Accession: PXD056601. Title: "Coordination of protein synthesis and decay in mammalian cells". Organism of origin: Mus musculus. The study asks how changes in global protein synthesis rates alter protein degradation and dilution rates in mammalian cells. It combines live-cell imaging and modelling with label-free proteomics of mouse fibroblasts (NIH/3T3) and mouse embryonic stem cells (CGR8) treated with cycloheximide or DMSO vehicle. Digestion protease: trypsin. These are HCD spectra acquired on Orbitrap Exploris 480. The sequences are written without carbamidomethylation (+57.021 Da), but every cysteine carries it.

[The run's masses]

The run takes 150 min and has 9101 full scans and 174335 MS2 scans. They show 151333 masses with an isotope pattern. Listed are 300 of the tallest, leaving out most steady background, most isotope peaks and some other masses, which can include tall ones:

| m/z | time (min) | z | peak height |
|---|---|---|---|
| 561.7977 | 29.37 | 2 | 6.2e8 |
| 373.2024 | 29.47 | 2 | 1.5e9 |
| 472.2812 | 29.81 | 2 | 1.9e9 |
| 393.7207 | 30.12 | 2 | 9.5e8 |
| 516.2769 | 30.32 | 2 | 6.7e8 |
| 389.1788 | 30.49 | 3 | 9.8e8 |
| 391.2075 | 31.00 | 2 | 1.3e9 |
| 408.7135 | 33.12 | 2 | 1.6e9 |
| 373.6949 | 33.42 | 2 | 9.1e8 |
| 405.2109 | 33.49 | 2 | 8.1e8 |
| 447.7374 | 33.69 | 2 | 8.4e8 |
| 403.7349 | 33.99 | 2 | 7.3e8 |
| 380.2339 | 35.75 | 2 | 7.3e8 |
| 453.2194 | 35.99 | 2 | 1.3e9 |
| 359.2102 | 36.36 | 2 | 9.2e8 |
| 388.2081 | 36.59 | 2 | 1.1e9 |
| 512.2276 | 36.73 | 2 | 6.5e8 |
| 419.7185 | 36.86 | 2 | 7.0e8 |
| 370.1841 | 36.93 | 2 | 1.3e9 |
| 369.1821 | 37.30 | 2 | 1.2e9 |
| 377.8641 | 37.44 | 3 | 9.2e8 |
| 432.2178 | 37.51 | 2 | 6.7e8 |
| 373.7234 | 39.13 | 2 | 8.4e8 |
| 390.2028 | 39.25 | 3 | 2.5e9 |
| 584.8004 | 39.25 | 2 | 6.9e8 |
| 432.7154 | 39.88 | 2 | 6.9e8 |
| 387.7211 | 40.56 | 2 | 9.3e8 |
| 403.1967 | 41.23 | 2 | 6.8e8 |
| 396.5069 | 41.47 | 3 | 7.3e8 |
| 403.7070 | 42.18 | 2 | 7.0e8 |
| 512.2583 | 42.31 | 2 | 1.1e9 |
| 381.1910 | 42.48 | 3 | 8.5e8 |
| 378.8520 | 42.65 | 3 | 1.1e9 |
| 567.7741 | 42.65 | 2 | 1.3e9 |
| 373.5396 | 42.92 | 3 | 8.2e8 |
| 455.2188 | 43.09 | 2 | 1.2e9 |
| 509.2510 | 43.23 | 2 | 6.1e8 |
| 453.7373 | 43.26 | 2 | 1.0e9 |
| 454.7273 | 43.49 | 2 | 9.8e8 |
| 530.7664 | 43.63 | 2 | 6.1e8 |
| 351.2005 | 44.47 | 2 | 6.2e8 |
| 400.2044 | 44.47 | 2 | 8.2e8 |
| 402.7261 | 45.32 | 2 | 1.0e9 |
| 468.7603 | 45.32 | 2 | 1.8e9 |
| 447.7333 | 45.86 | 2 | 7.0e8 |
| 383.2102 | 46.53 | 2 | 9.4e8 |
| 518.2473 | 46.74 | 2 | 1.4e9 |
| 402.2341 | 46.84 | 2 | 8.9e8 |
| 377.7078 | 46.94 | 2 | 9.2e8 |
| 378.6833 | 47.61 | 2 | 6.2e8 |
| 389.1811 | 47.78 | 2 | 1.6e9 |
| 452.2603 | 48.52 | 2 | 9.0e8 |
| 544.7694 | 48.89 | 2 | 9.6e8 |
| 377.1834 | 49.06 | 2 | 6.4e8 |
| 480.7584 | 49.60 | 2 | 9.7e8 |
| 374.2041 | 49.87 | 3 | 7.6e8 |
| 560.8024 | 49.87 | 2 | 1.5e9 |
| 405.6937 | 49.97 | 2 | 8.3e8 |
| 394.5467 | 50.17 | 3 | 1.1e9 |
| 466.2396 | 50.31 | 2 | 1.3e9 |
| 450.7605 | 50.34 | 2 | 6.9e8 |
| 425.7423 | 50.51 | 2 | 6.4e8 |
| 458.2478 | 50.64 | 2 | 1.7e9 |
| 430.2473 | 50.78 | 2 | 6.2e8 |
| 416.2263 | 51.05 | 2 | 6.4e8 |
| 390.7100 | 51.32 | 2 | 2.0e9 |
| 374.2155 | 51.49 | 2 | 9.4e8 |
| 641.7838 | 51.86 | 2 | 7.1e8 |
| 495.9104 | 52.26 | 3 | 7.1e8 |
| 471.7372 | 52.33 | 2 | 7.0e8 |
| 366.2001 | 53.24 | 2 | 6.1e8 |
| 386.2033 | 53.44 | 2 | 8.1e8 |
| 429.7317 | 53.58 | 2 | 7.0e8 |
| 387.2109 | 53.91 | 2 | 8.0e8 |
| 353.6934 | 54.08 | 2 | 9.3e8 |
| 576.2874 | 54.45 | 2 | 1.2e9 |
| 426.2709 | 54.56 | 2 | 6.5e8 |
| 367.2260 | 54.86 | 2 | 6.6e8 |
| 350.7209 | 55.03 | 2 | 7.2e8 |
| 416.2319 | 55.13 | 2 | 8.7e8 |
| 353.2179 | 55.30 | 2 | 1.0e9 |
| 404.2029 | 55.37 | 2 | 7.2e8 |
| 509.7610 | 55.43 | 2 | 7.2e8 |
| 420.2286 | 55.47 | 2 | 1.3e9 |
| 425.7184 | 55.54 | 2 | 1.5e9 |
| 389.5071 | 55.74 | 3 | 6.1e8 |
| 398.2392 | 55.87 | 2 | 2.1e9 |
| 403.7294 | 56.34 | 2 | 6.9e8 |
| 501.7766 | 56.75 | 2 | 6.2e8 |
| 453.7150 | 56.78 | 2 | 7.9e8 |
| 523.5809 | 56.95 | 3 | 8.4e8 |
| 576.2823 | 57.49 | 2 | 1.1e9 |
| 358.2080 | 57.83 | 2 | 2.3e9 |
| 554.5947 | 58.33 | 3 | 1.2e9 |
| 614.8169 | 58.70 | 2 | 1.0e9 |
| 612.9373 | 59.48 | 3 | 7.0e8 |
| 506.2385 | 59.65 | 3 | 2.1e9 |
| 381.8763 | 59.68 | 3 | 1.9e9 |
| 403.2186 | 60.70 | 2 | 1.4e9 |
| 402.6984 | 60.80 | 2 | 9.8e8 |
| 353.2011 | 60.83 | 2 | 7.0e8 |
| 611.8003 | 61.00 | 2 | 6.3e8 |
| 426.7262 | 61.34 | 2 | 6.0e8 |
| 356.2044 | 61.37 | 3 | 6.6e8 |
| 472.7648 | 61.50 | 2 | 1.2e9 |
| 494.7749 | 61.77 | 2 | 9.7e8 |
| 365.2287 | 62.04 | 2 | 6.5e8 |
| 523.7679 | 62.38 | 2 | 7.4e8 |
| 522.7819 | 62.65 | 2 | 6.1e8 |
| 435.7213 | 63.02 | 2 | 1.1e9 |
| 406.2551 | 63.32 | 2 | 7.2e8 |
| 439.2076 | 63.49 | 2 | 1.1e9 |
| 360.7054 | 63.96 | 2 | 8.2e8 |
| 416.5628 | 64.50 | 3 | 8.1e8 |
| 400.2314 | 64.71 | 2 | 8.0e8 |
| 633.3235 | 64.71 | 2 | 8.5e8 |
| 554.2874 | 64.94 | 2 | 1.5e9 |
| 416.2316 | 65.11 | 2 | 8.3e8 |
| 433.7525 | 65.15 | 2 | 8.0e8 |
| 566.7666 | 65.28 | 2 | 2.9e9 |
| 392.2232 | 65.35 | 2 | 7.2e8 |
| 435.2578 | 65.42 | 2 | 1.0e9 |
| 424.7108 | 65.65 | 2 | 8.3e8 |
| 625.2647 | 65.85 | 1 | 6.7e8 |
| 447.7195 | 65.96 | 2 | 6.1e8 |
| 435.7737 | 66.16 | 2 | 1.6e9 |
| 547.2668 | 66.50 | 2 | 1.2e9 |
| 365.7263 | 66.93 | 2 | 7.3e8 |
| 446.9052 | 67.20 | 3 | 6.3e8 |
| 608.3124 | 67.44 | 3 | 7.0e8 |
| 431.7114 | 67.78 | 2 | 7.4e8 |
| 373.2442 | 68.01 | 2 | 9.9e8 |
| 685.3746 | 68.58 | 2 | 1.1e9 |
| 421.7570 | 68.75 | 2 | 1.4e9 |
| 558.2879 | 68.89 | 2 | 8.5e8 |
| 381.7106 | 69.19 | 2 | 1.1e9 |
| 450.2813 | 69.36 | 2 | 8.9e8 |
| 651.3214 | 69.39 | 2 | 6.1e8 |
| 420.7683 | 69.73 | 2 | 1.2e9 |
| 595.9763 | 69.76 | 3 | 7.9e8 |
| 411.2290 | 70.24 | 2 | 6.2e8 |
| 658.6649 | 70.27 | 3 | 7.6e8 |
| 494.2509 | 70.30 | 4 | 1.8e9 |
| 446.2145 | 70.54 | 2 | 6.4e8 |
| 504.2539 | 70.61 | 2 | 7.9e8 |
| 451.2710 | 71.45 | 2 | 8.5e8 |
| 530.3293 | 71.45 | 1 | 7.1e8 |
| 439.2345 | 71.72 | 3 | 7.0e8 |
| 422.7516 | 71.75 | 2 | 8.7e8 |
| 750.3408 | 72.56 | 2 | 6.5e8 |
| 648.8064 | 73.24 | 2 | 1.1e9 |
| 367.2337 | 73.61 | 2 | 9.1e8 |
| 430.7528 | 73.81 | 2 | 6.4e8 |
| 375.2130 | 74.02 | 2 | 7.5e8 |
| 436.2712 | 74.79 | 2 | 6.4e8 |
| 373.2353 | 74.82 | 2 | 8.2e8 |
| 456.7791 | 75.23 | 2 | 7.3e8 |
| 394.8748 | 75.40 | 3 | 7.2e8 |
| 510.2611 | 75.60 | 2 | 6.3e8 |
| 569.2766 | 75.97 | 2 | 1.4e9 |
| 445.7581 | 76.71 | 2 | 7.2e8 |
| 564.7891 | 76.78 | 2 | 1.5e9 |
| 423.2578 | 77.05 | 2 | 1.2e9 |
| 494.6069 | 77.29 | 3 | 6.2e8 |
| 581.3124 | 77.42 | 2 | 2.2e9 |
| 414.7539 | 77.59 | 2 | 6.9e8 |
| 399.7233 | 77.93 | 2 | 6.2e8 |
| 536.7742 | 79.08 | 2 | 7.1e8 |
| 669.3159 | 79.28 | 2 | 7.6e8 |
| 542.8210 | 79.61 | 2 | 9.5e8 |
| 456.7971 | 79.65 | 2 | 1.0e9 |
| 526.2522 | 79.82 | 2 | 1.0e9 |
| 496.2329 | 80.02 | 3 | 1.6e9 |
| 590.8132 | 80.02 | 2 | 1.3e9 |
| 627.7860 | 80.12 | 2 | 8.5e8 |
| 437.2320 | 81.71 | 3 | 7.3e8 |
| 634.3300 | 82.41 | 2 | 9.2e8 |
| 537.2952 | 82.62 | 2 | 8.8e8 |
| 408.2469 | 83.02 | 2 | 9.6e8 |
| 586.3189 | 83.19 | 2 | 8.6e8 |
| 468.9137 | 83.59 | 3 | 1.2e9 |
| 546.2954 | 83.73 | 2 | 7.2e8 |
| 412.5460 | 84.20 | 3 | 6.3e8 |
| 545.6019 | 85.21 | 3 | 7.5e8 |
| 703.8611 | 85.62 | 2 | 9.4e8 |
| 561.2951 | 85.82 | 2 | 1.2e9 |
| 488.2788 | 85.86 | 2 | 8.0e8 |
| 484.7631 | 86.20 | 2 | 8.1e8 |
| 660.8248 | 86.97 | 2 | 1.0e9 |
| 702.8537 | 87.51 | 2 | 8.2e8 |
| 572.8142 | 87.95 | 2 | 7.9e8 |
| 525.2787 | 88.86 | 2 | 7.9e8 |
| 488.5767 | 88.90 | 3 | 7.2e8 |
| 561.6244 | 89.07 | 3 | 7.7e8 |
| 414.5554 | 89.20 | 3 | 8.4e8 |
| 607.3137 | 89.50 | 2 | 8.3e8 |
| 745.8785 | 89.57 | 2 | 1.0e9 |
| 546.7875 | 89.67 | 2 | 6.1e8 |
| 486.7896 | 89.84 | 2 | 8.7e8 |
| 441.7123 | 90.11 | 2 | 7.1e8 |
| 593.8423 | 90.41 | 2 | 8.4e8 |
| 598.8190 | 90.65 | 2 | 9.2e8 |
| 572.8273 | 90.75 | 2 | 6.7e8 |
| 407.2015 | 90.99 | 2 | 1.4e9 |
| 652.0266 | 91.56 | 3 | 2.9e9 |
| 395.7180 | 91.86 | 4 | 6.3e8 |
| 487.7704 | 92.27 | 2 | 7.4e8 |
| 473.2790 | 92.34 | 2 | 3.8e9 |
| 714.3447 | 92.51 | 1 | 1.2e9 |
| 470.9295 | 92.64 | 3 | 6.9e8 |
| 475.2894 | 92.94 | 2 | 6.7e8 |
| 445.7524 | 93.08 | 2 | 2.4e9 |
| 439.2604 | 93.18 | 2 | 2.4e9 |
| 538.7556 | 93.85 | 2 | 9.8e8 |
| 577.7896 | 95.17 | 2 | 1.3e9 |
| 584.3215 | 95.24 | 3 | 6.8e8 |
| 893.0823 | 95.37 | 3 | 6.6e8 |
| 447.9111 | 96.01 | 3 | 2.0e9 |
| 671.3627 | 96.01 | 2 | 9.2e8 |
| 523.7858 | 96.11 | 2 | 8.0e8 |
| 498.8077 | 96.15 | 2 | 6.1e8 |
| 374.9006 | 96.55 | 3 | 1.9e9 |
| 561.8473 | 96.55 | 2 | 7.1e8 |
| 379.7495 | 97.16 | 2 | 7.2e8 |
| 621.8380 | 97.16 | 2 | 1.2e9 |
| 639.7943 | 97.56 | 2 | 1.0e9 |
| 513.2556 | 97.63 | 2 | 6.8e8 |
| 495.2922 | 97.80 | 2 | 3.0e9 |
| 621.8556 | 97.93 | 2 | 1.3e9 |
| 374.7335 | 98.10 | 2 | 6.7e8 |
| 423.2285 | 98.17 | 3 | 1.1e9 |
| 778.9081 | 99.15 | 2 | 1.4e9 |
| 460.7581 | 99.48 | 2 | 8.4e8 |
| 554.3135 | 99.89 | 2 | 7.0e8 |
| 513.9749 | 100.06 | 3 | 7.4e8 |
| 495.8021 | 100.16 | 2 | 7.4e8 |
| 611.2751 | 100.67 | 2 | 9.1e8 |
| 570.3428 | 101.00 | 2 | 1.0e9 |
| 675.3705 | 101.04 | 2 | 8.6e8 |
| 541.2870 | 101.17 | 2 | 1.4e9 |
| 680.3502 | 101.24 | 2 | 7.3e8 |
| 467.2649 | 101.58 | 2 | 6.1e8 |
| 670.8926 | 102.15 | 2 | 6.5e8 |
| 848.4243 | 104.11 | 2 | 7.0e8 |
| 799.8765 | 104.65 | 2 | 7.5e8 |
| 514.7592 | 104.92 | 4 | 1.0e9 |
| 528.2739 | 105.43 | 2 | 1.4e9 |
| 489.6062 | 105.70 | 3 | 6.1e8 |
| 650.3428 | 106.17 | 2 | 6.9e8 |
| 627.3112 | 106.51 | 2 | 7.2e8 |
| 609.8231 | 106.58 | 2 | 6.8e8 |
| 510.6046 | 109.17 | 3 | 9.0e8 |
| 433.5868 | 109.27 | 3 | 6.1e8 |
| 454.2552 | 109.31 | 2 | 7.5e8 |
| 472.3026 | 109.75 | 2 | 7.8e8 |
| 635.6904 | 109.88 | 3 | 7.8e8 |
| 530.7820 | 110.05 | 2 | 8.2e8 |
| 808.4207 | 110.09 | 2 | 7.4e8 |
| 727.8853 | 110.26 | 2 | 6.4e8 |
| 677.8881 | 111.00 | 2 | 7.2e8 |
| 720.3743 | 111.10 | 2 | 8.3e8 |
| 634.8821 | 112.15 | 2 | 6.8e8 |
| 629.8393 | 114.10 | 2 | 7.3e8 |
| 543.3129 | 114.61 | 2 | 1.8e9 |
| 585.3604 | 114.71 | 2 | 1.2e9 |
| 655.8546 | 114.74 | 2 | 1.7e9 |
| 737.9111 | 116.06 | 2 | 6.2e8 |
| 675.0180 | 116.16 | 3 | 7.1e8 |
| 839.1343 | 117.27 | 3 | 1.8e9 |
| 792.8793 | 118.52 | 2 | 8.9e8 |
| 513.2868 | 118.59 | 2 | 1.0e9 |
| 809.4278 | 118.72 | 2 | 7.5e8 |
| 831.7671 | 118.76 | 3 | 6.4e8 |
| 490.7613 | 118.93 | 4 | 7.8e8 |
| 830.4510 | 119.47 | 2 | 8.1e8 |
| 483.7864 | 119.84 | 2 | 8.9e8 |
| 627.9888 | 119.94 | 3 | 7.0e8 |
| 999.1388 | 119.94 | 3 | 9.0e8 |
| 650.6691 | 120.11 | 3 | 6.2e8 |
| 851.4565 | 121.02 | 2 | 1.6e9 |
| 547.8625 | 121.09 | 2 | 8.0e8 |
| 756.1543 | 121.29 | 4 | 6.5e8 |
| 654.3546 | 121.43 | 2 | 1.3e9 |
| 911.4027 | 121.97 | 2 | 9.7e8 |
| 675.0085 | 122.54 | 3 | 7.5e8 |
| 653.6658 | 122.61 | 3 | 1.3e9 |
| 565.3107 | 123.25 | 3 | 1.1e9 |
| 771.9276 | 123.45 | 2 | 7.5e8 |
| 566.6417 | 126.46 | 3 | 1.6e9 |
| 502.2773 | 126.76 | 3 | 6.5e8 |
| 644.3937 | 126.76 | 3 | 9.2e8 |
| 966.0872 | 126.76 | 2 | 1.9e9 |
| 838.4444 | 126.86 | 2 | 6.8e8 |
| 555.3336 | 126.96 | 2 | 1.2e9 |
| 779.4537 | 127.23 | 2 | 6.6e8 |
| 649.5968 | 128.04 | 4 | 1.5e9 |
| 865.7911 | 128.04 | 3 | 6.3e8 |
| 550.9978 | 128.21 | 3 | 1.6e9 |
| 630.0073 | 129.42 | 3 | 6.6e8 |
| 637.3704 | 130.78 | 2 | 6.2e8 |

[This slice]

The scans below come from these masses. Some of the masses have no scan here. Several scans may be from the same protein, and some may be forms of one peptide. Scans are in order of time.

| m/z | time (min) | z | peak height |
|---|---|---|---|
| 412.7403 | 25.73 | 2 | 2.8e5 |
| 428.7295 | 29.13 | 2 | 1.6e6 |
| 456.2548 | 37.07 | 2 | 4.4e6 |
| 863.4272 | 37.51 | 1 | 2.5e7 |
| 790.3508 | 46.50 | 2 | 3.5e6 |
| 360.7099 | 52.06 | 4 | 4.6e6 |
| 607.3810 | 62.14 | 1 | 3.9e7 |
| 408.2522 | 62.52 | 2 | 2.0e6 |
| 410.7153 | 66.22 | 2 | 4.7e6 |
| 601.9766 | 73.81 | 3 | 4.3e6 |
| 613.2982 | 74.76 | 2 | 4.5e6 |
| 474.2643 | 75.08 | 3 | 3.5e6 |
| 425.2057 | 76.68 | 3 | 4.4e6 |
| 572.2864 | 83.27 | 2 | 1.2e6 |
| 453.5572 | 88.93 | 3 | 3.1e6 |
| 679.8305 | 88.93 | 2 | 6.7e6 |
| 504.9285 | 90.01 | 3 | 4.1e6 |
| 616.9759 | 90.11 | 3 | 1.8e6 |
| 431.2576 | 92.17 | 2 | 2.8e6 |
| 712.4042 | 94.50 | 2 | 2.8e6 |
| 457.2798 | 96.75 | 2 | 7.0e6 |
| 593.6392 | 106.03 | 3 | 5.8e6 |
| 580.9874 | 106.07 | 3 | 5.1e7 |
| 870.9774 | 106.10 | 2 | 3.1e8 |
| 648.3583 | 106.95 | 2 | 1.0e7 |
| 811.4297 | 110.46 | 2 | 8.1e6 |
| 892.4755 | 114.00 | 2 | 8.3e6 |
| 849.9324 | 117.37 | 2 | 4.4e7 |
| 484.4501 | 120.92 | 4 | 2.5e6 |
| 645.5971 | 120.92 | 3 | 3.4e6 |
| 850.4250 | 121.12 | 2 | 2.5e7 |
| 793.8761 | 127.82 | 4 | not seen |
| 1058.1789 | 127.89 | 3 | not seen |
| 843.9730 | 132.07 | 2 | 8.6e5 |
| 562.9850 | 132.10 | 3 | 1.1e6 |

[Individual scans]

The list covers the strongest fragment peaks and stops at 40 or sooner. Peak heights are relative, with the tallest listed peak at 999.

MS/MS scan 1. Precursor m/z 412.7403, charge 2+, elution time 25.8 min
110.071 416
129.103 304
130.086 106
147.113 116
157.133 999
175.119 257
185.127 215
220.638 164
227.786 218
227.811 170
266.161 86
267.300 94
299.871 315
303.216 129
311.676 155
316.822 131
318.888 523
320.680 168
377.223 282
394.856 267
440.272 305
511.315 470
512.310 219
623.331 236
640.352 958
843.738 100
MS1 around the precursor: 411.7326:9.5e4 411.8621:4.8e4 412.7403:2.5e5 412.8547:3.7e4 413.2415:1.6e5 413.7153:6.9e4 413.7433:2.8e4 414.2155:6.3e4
Shortlist:
  ALEAHKR | 99%
Fragment ions: {"y1": 175.119, "y2": 303.216, "y3": 440.272, "y4": 511.315, "y5": 640.352, "y5(2+)": 320.680, "y6(2+)": 377.223, "b2": 185.127, "y5-17": 623.331, "y5-18(2+)": 311.676, "a2": 157.133, "HK internal": 266.161, "immonium H": 110.071}

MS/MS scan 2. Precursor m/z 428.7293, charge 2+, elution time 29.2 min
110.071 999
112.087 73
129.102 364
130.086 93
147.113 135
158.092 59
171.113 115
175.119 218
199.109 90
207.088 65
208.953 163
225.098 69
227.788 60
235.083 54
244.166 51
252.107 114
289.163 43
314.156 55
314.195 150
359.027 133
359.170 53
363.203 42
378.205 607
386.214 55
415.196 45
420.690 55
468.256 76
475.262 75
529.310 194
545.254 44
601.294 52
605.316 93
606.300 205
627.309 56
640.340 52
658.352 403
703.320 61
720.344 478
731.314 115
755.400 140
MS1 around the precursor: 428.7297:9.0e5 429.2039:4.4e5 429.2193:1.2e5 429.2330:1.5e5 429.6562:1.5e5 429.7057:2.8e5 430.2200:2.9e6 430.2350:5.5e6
Shortlist:
  TPEERPK | 98%
Fragment ions: {"y1": 147.113, "y2": 244.166, "y4": 529.310, "y5": 658.352, "y6": 755.400, "y6(2+)": 378.205, "b2": 199.109, "y1-18": 129.102, "y1-17": 130.086, "y5-18": 640.340, "a2": 171.113, "EER internal": 415.196, "immonium R-17": 112.087}

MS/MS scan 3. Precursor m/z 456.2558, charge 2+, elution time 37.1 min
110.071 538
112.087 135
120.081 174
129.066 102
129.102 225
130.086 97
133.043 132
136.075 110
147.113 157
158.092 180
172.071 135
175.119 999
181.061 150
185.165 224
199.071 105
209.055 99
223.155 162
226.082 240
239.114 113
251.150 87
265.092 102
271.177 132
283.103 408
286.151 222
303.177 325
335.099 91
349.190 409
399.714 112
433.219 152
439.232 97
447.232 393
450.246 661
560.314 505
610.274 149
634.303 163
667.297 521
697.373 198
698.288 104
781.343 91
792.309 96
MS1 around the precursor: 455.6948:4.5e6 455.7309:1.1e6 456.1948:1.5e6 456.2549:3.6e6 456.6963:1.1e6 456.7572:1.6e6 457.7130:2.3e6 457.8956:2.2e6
Shortlist:
  LTHINTGR | 95%
Fragment ions: {"y1": 175.119, "y4": 447.232, "y5": 560.314, "y6": 697.373, "y6(2+)": 349.190, "y7(2+)": 399.714, "y1-17": 158.092, "immonium H": 110.071, "immonium R-17": 112.087}

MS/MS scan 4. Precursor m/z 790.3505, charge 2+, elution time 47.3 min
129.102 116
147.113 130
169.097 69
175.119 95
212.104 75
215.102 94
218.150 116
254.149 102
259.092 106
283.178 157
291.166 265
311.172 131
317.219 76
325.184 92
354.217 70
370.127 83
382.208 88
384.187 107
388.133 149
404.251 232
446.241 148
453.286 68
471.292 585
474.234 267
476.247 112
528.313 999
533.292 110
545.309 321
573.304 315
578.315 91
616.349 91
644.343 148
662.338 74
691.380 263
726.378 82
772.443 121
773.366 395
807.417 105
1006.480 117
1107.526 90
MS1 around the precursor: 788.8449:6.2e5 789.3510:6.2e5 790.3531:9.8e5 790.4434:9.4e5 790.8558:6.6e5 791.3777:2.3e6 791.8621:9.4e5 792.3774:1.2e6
Shortlist:
  VDEETSQDSLSQNK | 90%
Fragment ions: {"y1": 147.113, "y4": 476.247, "y9": 1006.480, "y10": 1107.526, "b2": 215.102, "y1-18": 129.102}

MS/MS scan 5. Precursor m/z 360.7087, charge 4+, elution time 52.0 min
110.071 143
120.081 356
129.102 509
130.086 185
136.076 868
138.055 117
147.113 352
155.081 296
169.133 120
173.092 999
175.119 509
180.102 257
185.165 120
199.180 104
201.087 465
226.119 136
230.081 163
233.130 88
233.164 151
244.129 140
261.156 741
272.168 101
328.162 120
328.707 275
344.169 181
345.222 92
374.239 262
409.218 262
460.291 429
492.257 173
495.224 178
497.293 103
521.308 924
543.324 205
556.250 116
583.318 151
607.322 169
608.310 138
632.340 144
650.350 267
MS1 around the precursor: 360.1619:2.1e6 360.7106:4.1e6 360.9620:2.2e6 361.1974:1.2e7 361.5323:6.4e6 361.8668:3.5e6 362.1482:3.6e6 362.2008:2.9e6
Shortlist:
  IVYAPPKDPSKPK | 50%
Fragment ions: {"y1": 147.113, "y9(2+)": 497.293, "y1-18": 129.102, "y1-17": 130.086, "a2": 185.165, "immonium Y": 136.076}

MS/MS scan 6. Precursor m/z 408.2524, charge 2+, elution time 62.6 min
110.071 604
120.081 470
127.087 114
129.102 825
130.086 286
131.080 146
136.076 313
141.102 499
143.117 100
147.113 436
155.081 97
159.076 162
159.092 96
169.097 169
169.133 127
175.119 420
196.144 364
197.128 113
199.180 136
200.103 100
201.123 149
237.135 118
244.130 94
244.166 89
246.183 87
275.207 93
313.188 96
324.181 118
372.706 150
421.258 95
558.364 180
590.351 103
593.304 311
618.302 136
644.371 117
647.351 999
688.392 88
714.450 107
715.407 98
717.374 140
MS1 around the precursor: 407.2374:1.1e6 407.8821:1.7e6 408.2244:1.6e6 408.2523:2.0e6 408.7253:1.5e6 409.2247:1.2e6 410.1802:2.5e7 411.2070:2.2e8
Shortlist:
  TGVAQLVK | 99%
Fragment ions: {"y1": 147.113, "y2": 246.183, "y4(2+)": 244.166, "y5": 558.364, "y7": 714.450, "b2": 159.076, "y1-18": 129.102, "y1-17": 130.086, "a2": 131.080}

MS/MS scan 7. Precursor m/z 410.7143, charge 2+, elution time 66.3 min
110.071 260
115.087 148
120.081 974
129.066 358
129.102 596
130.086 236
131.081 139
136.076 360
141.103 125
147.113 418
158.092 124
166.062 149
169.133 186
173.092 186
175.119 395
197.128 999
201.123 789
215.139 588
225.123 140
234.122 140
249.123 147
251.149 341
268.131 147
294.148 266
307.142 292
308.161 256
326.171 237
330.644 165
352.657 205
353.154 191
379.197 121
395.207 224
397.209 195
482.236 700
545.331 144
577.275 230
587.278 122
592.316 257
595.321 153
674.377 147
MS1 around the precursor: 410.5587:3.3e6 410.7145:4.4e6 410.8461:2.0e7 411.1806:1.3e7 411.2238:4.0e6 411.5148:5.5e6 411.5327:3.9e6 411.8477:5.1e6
Shortlist:
  DLTALCK | 90%
Fragment ions: {"y1": 147.113, "y2": 307.142, "y5": 592.316, "y1-18": 129.102, "y1-17": 130.086, "a2": 201.123}

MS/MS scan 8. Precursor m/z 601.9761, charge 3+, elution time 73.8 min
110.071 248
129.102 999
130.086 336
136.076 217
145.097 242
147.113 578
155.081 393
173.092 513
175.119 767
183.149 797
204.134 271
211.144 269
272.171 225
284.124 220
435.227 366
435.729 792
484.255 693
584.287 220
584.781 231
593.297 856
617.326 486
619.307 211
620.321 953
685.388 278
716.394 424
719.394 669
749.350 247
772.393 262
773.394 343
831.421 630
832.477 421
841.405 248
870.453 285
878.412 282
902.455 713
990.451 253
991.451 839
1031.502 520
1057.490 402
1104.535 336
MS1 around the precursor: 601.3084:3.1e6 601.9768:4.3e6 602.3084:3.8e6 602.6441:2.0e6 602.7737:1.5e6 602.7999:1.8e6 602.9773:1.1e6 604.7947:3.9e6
Shortlist:
  ESKPVENGMLVTDTVGK | 90%
Fragment ions: {"y1": 147.113, "y2": 204.134, "y6": 620.321, "y7": 719.394, "y8": 832.477, "b3(2+)": 173.092, "b8": 841.405, "y1-18": 129.102, "y1-17": 130.086, "b11-17(2+)": 584.287, "prec(2+)": 902.455}

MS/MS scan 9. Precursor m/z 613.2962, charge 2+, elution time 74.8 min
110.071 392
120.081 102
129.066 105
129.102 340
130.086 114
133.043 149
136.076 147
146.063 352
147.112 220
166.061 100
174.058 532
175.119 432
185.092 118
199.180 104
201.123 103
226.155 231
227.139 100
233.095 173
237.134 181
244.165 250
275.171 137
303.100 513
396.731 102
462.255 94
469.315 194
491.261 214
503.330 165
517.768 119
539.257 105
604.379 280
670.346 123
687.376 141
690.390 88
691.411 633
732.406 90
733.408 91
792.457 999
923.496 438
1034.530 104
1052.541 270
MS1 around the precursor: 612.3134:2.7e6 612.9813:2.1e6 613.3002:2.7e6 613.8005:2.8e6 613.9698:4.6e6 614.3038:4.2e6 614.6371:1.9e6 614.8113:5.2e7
Shortlist:
  [+42.0106]-MEMTSTSLKR | 99%
Fragment ions: {"y1": 175.119, "y4": 503.330, "y5": 604.379, "y6": 691.411, "y7": 792.457, "y7(2+)": 396.731, "y8": 923.496, "y8(2+)": 462.255, "y9": 1052.541, "b1": 174.058, "b2": 303.100, "y9-18": 1034.530, "y9-18(2+)": 517.768, "a1": 146.063, "SL internal": 201.123, "MT internal": 233.095}

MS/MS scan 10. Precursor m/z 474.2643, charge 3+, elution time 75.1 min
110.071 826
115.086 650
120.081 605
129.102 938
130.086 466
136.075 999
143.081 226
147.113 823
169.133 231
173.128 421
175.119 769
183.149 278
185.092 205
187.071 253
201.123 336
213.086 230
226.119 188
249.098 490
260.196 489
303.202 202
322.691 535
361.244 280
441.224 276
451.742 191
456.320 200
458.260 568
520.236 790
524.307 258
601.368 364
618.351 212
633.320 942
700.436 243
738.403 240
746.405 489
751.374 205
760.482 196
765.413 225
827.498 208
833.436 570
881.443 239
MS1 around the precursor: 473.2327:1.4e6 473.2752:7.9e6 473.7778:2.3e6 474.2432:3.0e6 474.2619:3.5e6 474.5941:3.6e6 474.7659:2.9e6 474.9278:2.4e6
Shortlist:
  KSELPQDVYTIK | 90%
Fragment ions: {"y1": 147.113, "y2": 260.196, "y3": 361.244, "y4": 524.307, "y6": 738.403, "b4": 458.260, "y1-18": 129.102, "y1-17": 130.086, "immonium Y": 136.075}

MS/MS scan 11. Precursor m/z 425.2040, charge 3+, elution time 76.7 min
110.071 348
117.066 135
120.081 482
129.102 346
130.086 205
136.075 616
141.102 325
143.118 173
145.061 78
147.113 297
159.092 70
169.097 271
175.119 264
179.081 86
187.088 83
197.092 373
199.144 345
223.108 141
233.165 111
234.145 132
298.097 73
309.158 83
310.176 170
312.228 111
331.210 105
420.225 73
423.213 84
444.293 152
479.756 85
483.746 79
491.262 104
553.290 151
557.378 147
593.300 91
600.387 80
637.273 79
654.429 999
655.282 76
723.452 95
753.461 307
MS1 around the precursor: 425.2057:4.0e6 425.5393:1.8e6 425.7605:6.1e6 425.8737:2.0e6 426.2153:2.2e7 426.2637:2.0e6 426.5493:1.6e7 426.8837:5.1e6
Shortlist:
  GSYCHFVLYK | 90%
Fragment ions: {"y1": 147.113, "y2": 310.176, "y7(2+)": 483.746, "b2": 145.061, "y1-18": 129.102, "y1-17": 130.086, "a2": 117.066, "immonium H": 110.071, "immonium F": 120.081, "immonium Y": 136.075}

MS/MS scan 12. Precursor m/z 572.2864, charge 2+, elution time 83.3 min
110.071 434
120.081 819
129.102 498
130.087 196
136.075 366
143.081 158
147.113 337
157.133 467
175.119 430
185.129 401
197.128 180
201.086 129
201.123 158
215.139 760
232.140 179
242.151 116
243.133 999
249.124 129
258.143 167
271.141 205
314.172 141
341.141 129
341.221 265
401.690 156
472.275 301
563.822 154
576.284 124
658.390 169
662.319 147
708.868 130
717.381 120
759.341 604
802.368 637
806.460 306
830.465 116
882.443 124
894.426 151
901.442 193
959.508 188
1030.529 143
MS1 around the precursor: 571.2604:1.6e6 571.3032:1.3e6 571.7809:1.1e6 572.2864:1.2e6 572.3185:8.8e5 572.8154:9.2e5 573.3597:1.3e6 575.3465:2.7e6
Shortlist:
  LEVPENWEK | 99%
Fragment ions: {"y1": 147.113, "y6": 802.368, "y6(2+)": 401.690, "y7": 901.442, "b2": 243.133, "y1-18": 129.102, "y1-17": 130.087, "y2-18": 258.143, "a2": 215.139}

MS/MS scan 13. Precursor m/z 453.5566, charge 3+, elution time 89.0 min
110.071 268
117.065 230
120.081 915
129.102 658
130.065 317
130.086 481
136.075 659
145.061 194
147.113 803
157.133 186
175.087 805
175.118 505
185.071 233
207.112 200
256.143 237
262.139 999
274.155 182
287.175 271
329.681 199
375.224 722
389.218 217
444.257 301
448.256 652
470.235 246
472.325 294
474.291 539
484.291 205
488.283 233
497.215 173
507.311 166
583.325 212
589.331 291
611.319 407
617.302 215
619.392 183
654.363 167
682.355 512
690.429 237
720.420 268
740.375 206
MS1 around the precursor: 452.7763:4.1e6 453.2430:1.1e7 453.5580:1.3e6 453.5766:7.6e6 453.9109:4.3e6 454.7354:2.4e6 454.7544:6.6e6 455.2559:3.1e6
Shortlist:
  HMDLCLTVVDR | 90%
Fragment ions: {"y1": 175.118, "y3": 389.218, "y4": 488.283, "y5": 589.331, "b4": 497.215, "immonium H": 110.071}

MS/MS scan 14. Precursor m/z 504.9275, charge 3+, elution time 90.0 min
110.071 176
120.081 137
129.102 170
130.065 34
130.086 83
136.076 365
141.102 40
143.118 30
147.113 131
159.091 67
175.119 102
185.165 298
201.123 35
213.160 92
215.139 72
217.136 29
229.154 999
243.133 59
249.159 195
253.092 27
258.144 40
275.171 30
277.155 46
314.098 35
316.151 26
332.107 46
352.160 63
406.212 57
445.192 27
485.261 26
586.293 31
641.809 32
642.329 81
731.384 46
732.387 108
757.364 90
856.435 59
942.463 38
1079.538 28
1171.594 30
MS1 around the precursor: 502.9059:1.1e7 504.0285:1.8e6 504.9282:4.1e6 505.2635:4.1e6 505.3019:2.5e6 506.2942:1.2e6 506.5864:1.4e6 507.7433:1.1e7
Shortlist:
  VLESDLVDHVMQK | 99%
Fragment ions: {"y1": 147.113, "y2": 275.171, "y3": 406.212, "y6": 757.364, "y7": 856.435, "y8(2+)": 485.261, "y10(2+)": 586.293, "b2": 213.160, "y1-18": 129.102, "y1-17": 130.086, "y2-17": 258.144, "y11-18(2+)": 641.809, "a2": 185.165, "ESD-18 internal": 314.098, "SDL internal": 316.151, "ESD internal": 332.107, "VDH internal": 352.160, "LESD internal": 445.192, "immonium H": 110.071}

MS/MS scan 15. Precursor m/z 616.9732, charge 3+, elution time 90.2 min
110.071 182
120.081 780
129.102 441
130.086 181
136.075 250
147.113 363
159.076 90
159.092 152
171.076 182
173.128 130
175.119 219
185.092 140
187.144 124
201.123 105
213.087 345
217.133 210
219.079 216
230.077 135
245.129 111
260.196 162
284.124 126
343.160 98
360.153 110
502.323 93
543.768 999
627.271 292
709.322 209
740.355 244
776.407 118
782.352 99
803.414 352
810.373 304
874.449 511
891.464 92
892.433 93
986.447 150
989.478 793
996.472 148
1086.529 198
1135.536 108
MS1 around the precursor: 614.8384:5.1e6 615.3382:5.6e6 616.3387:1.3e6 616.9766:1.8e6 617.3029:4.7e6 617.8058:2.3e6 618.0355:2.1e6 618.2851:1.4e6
Shortlist:
  HSSTDVLLSVTGEQYGR | 90%
Fragment ions: {"y1": 175.119, "y6": 709.322, "y7": 810.373, "y9": 996.472, "b6": 627.271, "b7": 740.355, "immonium H": 110.071, "immonium Y": 136.075}

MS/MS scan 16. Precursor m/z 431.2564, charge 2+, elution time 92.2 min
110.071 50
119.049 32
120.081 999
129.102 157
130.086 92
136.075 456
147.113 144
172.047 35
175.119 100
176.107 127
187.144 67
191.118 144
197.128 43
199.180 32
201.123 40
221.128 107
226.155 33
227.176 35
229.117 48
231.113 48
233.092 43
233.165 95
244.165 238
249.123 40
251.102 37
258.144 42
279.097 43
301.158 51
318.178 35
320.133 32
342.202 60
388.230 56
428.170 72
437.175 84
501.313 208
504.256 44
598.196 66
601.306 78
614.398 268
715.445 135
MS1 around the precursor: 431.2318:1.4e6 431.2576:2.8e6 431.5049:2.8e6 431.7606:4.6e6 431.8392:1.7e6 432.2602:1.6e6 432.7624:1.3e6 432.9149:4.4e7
Shortlist:
  YDLLIPK | 80%
  LDLYLPK | 15%
Fragment ions (first sequence): {"y1": 147.113, "y2": 244.165, "b2": 279.097, "y1-18": 129.102, "y1-17": 130.086, "y2-18": 226.155, "a2": 251.102, "DLL internal": 342.202, "immonium Y": 136.075}

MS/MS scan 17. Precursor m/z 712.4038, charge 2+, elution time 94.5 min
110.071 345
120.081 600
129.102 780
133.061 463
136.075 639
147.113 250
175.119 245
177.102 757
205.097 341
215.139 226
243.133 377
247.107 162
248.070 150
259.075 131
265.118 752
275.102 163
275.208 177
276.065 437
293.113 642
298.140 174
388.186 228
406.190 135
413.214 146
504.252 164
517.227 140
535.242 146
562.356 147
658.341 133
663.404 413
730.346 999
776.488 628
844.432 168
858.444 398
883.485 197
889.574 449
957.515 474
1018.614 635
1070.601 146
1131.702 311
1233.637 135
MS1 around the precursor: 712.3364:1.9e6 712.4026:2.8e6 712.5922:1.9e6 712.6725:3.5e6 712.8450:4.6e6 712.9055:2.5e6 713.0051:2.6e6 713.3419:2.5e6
Shortlist:
  EYIEIITSSIKK | 99%
Fragment ions: {"y1": 147.113, "y2": 275.208, "y5": 562.356, "y6": 663.404, "y7": 776.488, "y8": 889.574, "y9": 1018.614, "y10": 1131.702, "b2": 293.113, "b4": 535.242, "y1-18": 129.102, "b2-18": 275.102, "b3-18": 388.186, "b4-18": 517.227, "a2": 265.118, "IT internal": 215.139, "IE internal": 243.133, "immonium Y": 136.075}

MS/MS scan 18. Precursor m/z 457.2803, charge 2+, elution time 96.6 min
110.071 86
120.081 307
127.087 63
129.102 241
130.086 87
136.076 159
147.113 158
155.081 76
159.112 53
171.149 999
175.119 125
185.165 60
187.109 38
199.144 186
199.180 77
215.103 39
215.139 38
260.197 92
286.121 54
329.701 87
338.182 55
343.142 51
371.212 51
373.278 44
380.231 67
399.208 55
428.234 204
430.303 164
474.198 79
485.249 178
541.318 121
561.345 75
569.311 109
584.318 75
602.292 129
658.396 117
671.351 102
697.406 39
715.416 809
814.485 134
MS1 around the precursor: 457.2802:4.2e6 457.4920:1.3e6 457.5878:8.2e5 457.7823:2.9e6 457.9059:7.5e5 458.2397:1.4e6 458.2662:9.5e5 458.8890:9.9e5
Shortlist:
  VVGPMGLLK | 99%
Fragment ions: {"y1": 147.113, "y2": 260.197, "y3": 373.278, "y4": 430.303, "y5": 561.345, "y6": 658.396, "y6(2+)": 329.701, "y7": 715.416, "y8": 814.485, "b2": 199.144, "y1-18": 129.102, "y1-17": 130.086, "a2": 171.149, "GP-28 internal": 127.087, "GP internal": 155.081, "GPM internal": 286.121, "GPMG internal": 343.142, "PMGL internal": 399.208}
Likely co-fragmented peptide: KPGGFDVSVFYR [z=3] - y1 175.119, y2 338.182, y3 485.249, y4 584.318, b6 602.292, y5 671.351

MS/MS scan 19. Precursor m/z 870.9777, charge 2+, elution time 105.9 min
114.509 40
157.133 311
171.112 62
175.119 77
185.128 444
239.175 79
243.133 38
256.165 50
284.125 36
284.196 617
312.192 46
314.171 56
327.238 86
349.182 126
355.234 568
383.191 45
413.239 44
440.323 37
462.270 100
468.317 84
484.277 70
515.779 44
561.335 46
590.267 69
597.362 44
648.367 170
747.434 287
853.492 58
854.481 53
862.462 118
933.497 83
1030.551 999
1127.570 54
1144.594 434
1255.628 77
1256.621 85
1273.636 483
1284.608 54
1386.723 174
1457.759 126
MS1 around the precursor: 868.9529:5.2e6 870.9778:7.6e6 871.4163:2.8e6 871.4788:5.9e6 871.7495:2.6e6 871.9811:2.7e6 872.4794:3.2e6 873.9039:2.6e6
Shortlist:
  AIVAIENPADVSVISSR | 99%
Fragment ions: {"y1": 175.119, "y3": 349.182, "y4": 462.270, "y5": 561.335, "y6": 648.367, "y7": 747.434, "y8": 862.462, "y9": 933.497, "y10": 1030.551, "y10(2+)": 515.779, "y11": 1144.594, "y12": 1273.636, "y13": 1386.723, "y14": 1457.759, "b2": 185.128, "b3": 284.196, "b4": 355.234, "b5": 468.317, "b6": 597.362, "y11-17": 1127.570, "y12-18": 1255.628, "y12-17": 1256.621, "a2": 157.133, "a4": 327.238, "a5": 440.323, "VA internal": 171.112, "IE internal": 243.133, "PAD internal": 284.125, "AIE internal": 314.171, "PADV internal": 383.191, "VAIE internal": 413.239}

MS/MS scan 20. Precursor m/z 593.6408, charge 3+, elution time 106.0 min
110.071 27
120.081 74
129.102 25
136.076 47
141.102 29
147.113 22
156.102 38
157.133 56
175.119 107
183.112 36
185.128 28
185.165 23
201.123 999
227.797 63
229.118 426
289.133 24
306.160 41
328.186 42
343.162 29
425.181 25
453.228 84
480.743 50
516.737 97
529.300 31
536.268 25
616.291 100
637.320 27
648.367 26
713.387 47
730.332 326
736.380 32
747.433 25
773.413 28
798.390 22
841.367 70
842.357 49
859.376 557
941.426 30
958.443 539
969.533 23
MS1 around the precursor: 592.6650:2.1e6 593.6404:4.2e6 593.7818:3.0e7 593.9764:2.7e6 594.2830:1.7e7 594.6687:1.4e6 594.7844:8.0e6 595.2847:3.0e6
Shortlist:
  AIVAIENPADVSVISSR and a potassium ion in place of a proton (+37.956 Da), position not fixed by the fragments | 30%
Fragment ions: {"y1": 175.119, "y6": 648.367, "y7": 747.433, "b2": 185.128, "a2": 157.133}

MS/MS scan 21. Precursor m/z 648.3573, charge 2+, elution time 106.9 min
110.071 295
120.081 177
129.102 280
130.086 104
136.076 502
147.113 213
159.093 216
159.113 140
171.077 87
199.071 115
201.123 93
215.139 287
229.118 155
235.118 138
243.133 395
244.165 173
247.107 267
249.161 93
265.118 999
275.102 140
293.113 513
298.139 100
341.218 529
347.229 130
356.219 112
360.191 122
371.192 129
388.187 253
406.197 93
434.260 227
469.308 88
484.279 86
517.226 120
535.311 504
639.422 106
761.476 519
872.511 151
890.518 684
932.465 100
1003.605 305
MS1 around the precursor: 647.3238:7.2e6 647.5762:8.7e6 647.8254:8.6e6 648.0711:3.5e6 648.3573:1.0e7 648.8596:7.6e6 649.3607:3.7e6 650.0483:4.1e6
Compared with scan 17, this peptide measures about 128.09 Da lighter. The peaks in common include that scan's b2 and y1. Shifted by that mass: scan 17's y5 to 434.260 (y4 here), y6 to 535.311 (y5 here), y8 to 761.476 (y7 here), y9 to 890.518 (y8 here), y10 to 1003.605 (y9 here).
Shortlist:
  EYIEIITSSIK | 99%
Fragment ions: {"y1": 147.113, "y3": 347.229, "y4": 434.260, "y5": 535.311, "y7": 761.476, "y8": 890.518, "y9": 1003.605, "b2": 293.113, "b3": 406.197, "y1-18": 129.102, "y1-17": 130.086, "y8-18": 872.511, "b2-18": 275.102, "b3-18": 388.187, "b4-18": 517.226, "a2": 265.118, "SI internal": 201.123, "IT internal": 215.139, "IE internal": 243.133, "IEI internal": 356.219, "immonium Y": 136.076}

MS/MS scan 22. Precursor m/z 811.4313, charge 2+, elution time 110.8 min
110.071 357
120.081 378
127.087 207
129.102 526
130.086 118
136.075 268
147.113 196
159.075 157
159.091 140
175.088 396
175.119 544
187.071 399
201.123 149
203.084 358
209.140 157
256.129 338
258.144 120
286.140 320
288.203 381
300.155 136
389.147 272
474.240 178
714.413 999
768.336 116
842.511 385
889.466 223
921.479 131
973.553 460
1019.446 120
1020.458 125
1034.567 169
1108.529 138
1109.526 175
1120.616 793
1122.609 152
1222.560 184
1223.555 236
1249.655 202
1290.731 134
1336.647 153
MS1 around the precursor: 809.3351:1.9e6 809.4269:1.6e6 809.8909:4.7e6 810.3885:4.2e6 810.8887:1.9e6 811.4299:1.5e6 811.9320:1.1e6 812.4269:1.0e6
Shortlist:
  AMEGIFMKPSELLR | 90%
Fragment ions: {"y1": 175.119, "y2": 288.203, "y6": 714.413, "y7": 842.511, "y8": 973.553, "y9": 1120.616, "y11": 1290.731, "b2": 203.084, "b4": 389.147, "a2": 175.088, "EG-28 internal": 159.075, "EG internal": 187.071, "EGI internal": 300.155, "immonium F": 120.081}

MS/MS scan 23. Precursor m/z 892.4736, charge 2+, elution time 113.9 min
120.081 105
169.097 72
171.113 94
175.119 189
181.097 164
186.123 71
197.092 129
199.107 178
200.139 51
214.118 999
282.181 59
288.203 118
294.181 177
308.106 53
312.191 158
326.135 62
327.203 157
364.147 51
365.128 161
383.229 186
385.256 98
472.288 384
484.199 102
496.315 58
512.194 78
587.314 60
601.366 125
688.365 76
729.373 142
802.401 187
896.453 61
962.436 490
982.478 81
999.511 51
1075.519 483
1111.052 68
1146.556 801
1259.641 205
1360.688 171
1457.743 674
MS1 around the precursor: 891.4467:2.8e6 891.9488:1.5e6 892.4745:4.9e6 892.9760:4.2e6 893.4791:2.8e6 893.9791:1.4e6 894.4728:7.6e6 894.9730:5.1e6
Shortlist:
  VNLPTIALCNTDSPLR | 99%
Fragment ions: {"y1": 175.119, "y2": 288.203, "y3": 385.256, "y4": 472.288, "y5": 587.314, "y6": 688.365, "y7": 802.401, "y8": 962.436, "y9": 1075.519, "y10": 1146.556, "y11": 1259.641, "y12": 1360.688, "y13": 1457.743, "y13(2+)": 729.373, "b2": 214.118, "b3": 327.203, "b2-17": 197.092, "a2": 186.123, "PT-28 internal": 171.113, "PT-18 internal": 181.097, "PT internal": 199.107, "LPT-18 internal": 294.181, "LPT internal": 312.191, "PTIA internal": 383.229, "PTIAL internal": 496.315}

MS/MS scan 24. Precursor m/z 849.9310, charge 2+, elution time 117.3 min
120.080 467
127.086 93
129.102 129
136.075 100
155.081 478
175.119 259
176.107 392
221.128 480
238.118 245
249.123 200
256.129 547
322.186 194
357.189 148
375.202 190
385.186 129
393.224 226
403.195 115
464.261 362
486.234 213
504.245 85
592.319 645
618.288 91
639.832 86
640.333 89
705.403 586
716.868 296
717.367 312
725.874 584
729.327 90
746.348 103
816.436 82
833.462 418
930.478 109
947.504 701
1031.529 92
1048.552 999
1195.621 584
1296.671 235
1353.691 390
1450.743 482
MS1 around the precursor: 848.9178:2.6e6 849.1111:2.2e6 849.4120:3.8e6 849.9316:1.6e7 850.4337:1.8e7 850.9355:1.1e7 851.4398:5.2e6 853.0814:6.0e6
Shortlist:
  FTPGTFTNQIQAAFR | 99%
Fragment ions: {"y1": 175.119, "y2": 322.186, "y3": 393.224, "y4": 464.261, "y5": 592.319, "y6": 705.403, "y7": 833.462, "y8": 947.504, "y9": 1048.552, "y10": 1195.621, "y11": 1296.671, "y12": 1353.691, "y13": 1450.743, "y13(2+)": 725.874, "b2": 249.123, "b4": 403.195, "b5": 504.245, "y7-17": 816.436, "y8-17": 930.478, "y9-17": 1031.529, "y11-18(2+)": 639.832, "y13-18(2+)": 716.868, "y13-17(2+)": 717.367, "b4-18": 385.186, "b5-18": 486.234, "a2": 221.128, "a4": 375.202, "PG-28 internal": 127.086, "PG internal": 155.081, "TPG-18 internal": 238.118, "TPG internal": 256.129, "PGTFTN internal": 618.288, "immonium F": 120.080, "y11-18(2+) iso1": 640.333}

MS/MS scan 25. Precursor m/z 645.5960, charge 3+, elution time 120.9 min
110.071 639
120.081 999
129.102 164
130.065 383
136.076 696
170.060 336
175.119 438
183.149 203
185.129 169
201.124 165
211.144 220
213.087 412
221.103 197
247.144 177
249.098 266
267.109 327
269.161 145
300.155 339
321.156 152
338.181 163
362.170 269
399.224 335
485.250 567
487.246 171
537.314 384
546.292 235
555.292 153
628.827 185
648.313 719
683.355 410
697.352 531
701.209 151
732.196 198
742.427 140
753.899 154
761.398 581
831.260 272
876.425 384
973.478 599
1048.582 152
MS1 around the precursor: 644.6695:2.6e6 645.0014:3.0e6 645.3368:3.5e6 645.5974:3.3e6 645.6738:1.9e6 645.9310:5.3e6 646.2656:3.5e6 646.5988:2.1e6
Shortlist:
  EHPWEVMPDLYFYR + an iron(III) ion in place of three protons (+52.911 Da) (site open) | 90%
Fragment ions: {"y1": 175.119, "y2": 338.181, "y3": 485.250, "y4": 648.313, "y5": 761.398, "y6": 876.425, "y7": 973.478, "y7(2+)": 487.246, "b2": 267.109, "b5": 732.196, "b6": 831.260, "y2-17": 321.156, "b2-18": 249.098, "PD internal": 213.087, "immonium H": 110.071, "immonium F": 120.081, "immonium Y": 136.076}

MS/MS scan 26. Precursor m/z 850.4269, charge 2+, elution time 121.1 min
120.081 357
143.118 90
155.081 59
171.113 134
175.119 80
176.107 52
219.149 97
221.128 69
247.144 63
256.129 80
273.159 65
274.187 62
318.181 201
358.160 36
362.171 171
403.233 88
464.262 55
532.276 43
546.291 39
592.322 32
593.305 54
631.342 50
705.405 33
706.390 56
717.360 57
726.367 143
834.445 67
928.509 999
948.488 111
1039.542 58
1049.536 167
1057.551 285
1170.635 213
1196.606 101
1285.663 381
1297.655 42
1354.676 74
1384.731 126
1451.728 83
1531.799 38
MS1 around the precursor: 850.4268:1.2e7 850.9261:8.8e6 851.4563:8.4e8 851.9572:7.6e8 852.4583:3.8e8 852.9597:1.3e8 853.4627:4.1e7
Against scan 24, the neutral mass is about 0.99 Da heavier. Recurring here: scan 24's y1 and y4. Moved by the same mass: that scan's y5 to 593.305, y6 to 706.390, y7 to 834.445, y8 to 948.488, y9 to 1049.536.
Shortlist:
  FTPGTFTNQIQ[+0.9840]AAFR | 70%
  FTPGTFTNQ[+0.9840]IQAAFR | 25%
Fragment ions (first sequence): {"y1": 175.119, "y4": 464.262, "y5": 593.305, "y6": 706.390, "y7": 834.445, "y8": 948.488, "y9": 1049.536, "y10": 1196.606, "y11": 1297.655, "y12": 1354.676, "y13": 1451.728, "y13(2+)": 726.367, "y13-18(2+)": 717.360, "a2": 221.128, "a3": 318.181, "TPG internal": 256.129, "immonium F": 120.081}

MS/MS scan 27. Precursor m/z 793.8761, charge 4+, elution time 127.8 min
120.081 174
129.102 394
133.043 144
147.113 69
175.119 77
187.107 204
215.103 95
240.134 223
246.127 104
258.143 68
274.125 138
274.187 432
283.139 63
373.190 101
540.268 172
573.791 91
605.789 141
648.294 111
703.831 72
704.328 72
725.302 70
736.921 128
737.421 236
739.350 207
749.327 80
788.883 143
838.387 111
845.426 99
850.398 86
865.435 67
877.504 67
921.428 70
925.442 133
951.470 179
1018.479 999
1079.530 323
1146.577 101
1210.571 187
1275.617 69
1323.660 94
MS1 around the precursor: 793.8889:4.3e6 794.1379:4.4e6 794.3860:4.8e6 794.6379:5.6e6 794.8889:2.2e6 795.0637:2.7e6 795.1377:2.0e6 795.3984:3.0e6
Shortlist:
  DVMQNHLLQMLCLVAMEKPATTGSDDVR | 90%
Fragment ions: {"y1": 175.119, "y2": 274.187, "y6": 648.294, "y9": 921.428, "y10": 1018.479, "y11": 1146.577, "y11(2+)": 573.791, "y12": 1275.617, "y13(2+)": 703.831, "y14(2+)": 739.350, "y15(2+)": 788.883, "y16(2+)": 845.426, "y17(2+)": 925.442, "b2": 215.103, "b6": 725.302, "b7": 838.387, "b8": 951.470, "b9": 1079.530, "b9(2+)": 540.268, "b10": 1210.571, "b10(2+)": 605.789, "b11": 1323.660, "a2": 187.107, "EK-18 internal": 240.134, "EK internal": 258.143, "LQM internal": 373.190, "immonium C(cam)": 133.043, "y13(2+) iso1": 704.328}

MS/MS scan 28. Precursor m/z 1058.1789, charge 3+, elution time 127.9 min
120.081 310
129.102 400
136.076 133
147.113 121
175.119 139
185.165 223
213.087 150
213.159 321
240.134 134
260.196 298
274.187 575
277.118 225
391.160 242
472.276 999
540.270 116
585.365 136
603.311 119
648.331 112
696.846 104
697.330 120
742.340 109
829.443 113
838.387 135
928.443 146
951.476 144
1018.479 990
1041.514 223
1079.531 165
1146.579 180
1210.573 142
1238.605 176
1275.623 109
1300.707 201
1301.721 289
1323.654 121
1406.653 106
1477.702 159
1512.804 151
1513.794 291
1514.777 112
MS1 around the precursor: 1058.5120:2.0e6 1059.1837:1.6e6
Same neutral mass as scan 27, in a different charge state and at about the same time. Shared peaks include scan 27's b9(2+), b10, b11, y1, y2, y10, y11 and y12.
Shortlist:
  DVMQNHLLQMLCLVAMEKPATTGSDDVR | 90%
Fragment ions: {"y1": 175.119, "y2": 274.187, "y10": 1018.479, "y11": 1146.579, "y12": 1275.623, "y13": 1406.653, "y14": 1477.702, "b7": 838.387, "b8": 951.476, "b9": 1079.531, "b9(2+)": 540.270, "b10": 1210.573, "b11": 1323.654, "b12(2+)": 742.340}
Likely co-fragmented peptide: IVFENPDPSDGFVLIPDLK [z=2] - y1 147.113, b2 213.159, y2 260.196, y4 472.276, y5 585.365, b5 603.311, y12 1300.707, y14 1512.804

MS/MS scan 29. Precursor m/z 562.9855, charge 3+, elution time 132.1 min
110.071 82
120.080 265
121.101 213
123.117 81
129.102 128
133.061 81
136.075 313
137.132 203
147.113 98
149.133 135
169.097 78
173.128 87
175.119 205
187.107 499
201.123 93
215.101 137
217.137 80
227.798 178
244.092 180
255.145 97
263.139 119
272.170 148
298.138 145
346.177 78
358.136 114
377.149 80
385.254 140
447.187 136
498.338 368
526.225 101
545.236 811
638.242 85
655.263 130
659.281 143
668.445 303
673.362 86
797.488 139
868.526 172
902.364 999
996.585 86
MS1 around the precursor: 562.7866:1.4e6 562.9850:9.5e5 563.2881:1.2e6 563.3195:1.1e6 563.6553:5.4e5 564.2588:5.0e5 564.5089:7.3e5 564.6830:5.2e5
Shortlist:
  DVYSILQAEGILLPR | 99%
Fragment ions: {"y1": 175.119, "y2": 272.170, "y3": 385.254, "y4": 498.338, "y6": 668.445, "y7": 797.488, "y8": 868.526, "y9": 996.585, "b2": 215.101, "y2-17": 255.145, "b4-18": 447.187, "b6-18": 673.362, "a2": 187.107, "immonium Y": 136.075}

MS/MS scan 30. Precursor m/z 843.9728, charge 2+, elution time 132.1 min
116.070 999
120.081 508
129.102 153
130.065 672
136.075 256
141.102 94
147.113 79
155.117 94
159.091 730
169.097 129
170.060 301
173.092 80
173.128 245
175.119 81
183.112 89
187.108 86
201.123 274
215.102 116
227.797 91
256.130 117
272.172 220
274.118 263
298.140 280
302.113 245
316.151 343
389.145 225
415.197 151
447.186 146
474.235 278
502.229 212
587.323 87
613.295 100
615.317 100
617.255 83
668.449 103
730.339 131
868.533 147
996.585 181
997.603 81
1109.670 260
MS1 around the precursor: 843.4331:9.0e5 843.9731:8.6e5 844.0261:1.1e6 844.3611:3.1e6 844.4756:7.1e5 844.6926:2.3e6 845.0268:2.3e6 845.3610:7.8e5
Same neutral mass as scan 29, at another charge and at about the same time. Recurring here: scan 29's b2, y1, y2, y6, y8 and y9.
Shortlist:
  DVYSILQAEGILLPR | 99%
Fragment ions: {"y1": 175.119, "y2": 272.172, "y6": 668.449, "y8": 868.533, "y9": 996.585, "y10": 1109.670, "b2": 215.102, "b4-18": 447.186, "a2": 187.108, "immonium Y": 136.075}

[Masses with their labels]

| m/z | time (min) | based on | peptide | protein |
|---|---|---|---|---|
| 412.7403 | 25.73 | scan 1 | ALEAHKR | Ppp2r5d |
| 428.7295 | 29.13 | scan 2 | TPEERPK | G6pdx (or a close relative) |
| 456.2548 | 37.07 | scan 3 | LTHINTGR | Sdf2 |
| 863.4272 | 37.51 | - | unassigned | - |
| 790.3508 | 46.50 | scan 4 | VDEETSQDSLSQNK | Tgs1 |
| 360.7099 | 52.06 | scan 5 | IVYAPPKDPSKPK (uncertain) | Abcc1, if the peptide is right |
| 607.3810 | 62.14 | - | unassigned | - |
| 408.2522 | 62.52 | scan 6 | TGVAQLVK | Eif2ak4 |
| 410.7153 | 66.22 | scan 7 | DLTALCK | Kdm1a |
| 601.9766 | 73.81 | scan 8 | ESKPVENGMLVTDTVGK | Abcc1 |
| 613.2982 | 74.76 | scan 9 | [+42.0106]-MEMTSTSLKR | Pus7 |
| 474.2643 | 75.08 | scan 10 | KSELPQDVYTIK | Ppp2r5d |
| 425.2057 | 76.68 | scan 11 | GSYCHFVLYK | Pus7 |
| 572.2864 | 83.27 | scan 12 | LEVPENWEK | Tgs1 |
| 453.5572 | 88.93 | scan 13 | HMDLCLTVVDR | Galnt2 |
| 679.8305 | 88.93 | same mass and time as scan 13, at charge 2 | HMDLCLTVVDR | Galnt2 |
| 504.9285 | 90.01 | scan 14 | VLESDLVDHVMQK | Eif2ak4 |
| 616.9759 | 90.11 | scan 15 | HSSTDVLLSVTGEQYGR | Sdf2 |
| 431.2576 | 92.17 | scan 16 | YDLLIPK (uncertain) | Eif2ak4, if the peptide is right |
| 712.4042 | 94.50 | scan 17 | EYIEIITSSIKK | Brk1 |
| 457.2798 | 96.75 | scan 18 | VVGPMGLLK | Abcc1 |
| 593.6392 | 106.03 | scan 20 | AIVAIENPADVSVISSR + a potassium ion in place of a proton (+37.956 Da) (site open) (only a guess) | Rpsa, if the peptide is right |
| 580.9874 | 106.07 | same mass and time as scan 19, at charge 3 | AIVAIENPADVSVISSR | Rpsa |
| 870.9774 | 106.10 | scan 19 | AIVAIENPADVSVISSR | Rpsa |
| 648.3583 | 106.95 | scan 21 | EYIEIITSSIK | Brk1 |
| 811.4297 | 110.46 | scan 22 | AMEGIFMKPSELLR | Sdf2 |
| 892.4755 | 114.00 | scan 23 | VNLPTIALCNTDSPLR | Rpsa |
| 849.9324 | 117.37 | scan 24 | FTPGTFTNQIQAAFR | Rpsa |
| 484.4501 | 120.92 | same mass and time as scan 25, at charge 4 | EHPWEVMPDLYFYR and an iron(III) ion in place of three protons (+52.911 Da), position not fixed by the fragments | Rpsa |
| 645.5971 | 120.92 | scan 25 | EHPWEVMPDLYFYR and an iron(III) ion in place of three protons (+52.911 Da), position not fixed by the fragments | Rpsa |
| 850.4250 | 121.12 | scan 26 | FTPGTFTNQIQ[+0.9840]AAFR (site uncertain) | Rpsa |
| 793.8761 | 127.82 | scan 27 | DVMQNHLLQMLCLVAMEKPATTGSDDVR | G6pdx |
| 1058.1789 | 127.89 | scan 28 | DVMQNHLLQMLCLVAMEKPATTGSDDVR | G6pdx |
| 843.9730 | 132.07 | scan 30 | DVYSILQAEGILLPR | Ppip5k2 |
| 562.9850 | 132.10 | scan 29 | DVYSILQAEGILLPR | Ppip5k2 |

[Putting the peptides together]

- Scans 1 and 10: 2 peptides of Serine/threonine-protein phosphatase 2A 56 kDa regulatory subunit (Ppp2r5d, Q7TNL5). These scans cover residues 565-583 of its 595 residues.
- Scans 2, 27 and 28: 2 peptides of Glucose-6-phosphate 1-dehydrogenase X (G6pdx, Q00612). These scans cover residues 91-97 and 258-285 of its 515 residues. 1 of the peptides could also come from a close relative.
- Scans 3, 15 and 22: 3 peptides of Stromal cell-derived factor 2 (Sdf2, Q9DCT5). These scans cover residues 94-101, 152-168 and 190-203 of its 211 residues.
- Scans 4 and 12: 2 peptides of Trimethylguanosine synthase (Tgs1, Q923W1). These scans cover residues 190-198 and 520-533 of its 853 residues.
- Scans 6 and 14: 2 peptides of eIF-2-alpha kinase GCN2 (Eif2ak4, Q9QZ05). These scans cover residues 1281-1288 and 1476-1488 of its 1648 residues. Scan 16 may belong here too.
- Scans 8 and 18: 2 peptides of Multidrug resistance-associated protein 1 (Abcc1, O35379). These scans cover residues 810-818 and 889-905 of its 1528 residues. Scan 5 may belong here too.
- Scans 9 and 11: 2 peptides of Pseudouridylate synthase 7 homolog (Pus7, Q91VU7). These scans cover residues 1-10 and 254-263 of its 660 residues.
- Scans 17 and 21: 2 peptides of Protein BRICK1 (Brk1, Q91VR8). These scans cover residues 20-31 of its 75 residues.
- Scans 19, 23, 24, 25 and 26: 4 peptides of Small ribosomal subunit protein uS2 (Rpsa, P14206). These scans cover residues 64-80, 103-117, 140-155 and 192-205 of its 295 residues. Scan 20 may belong here too.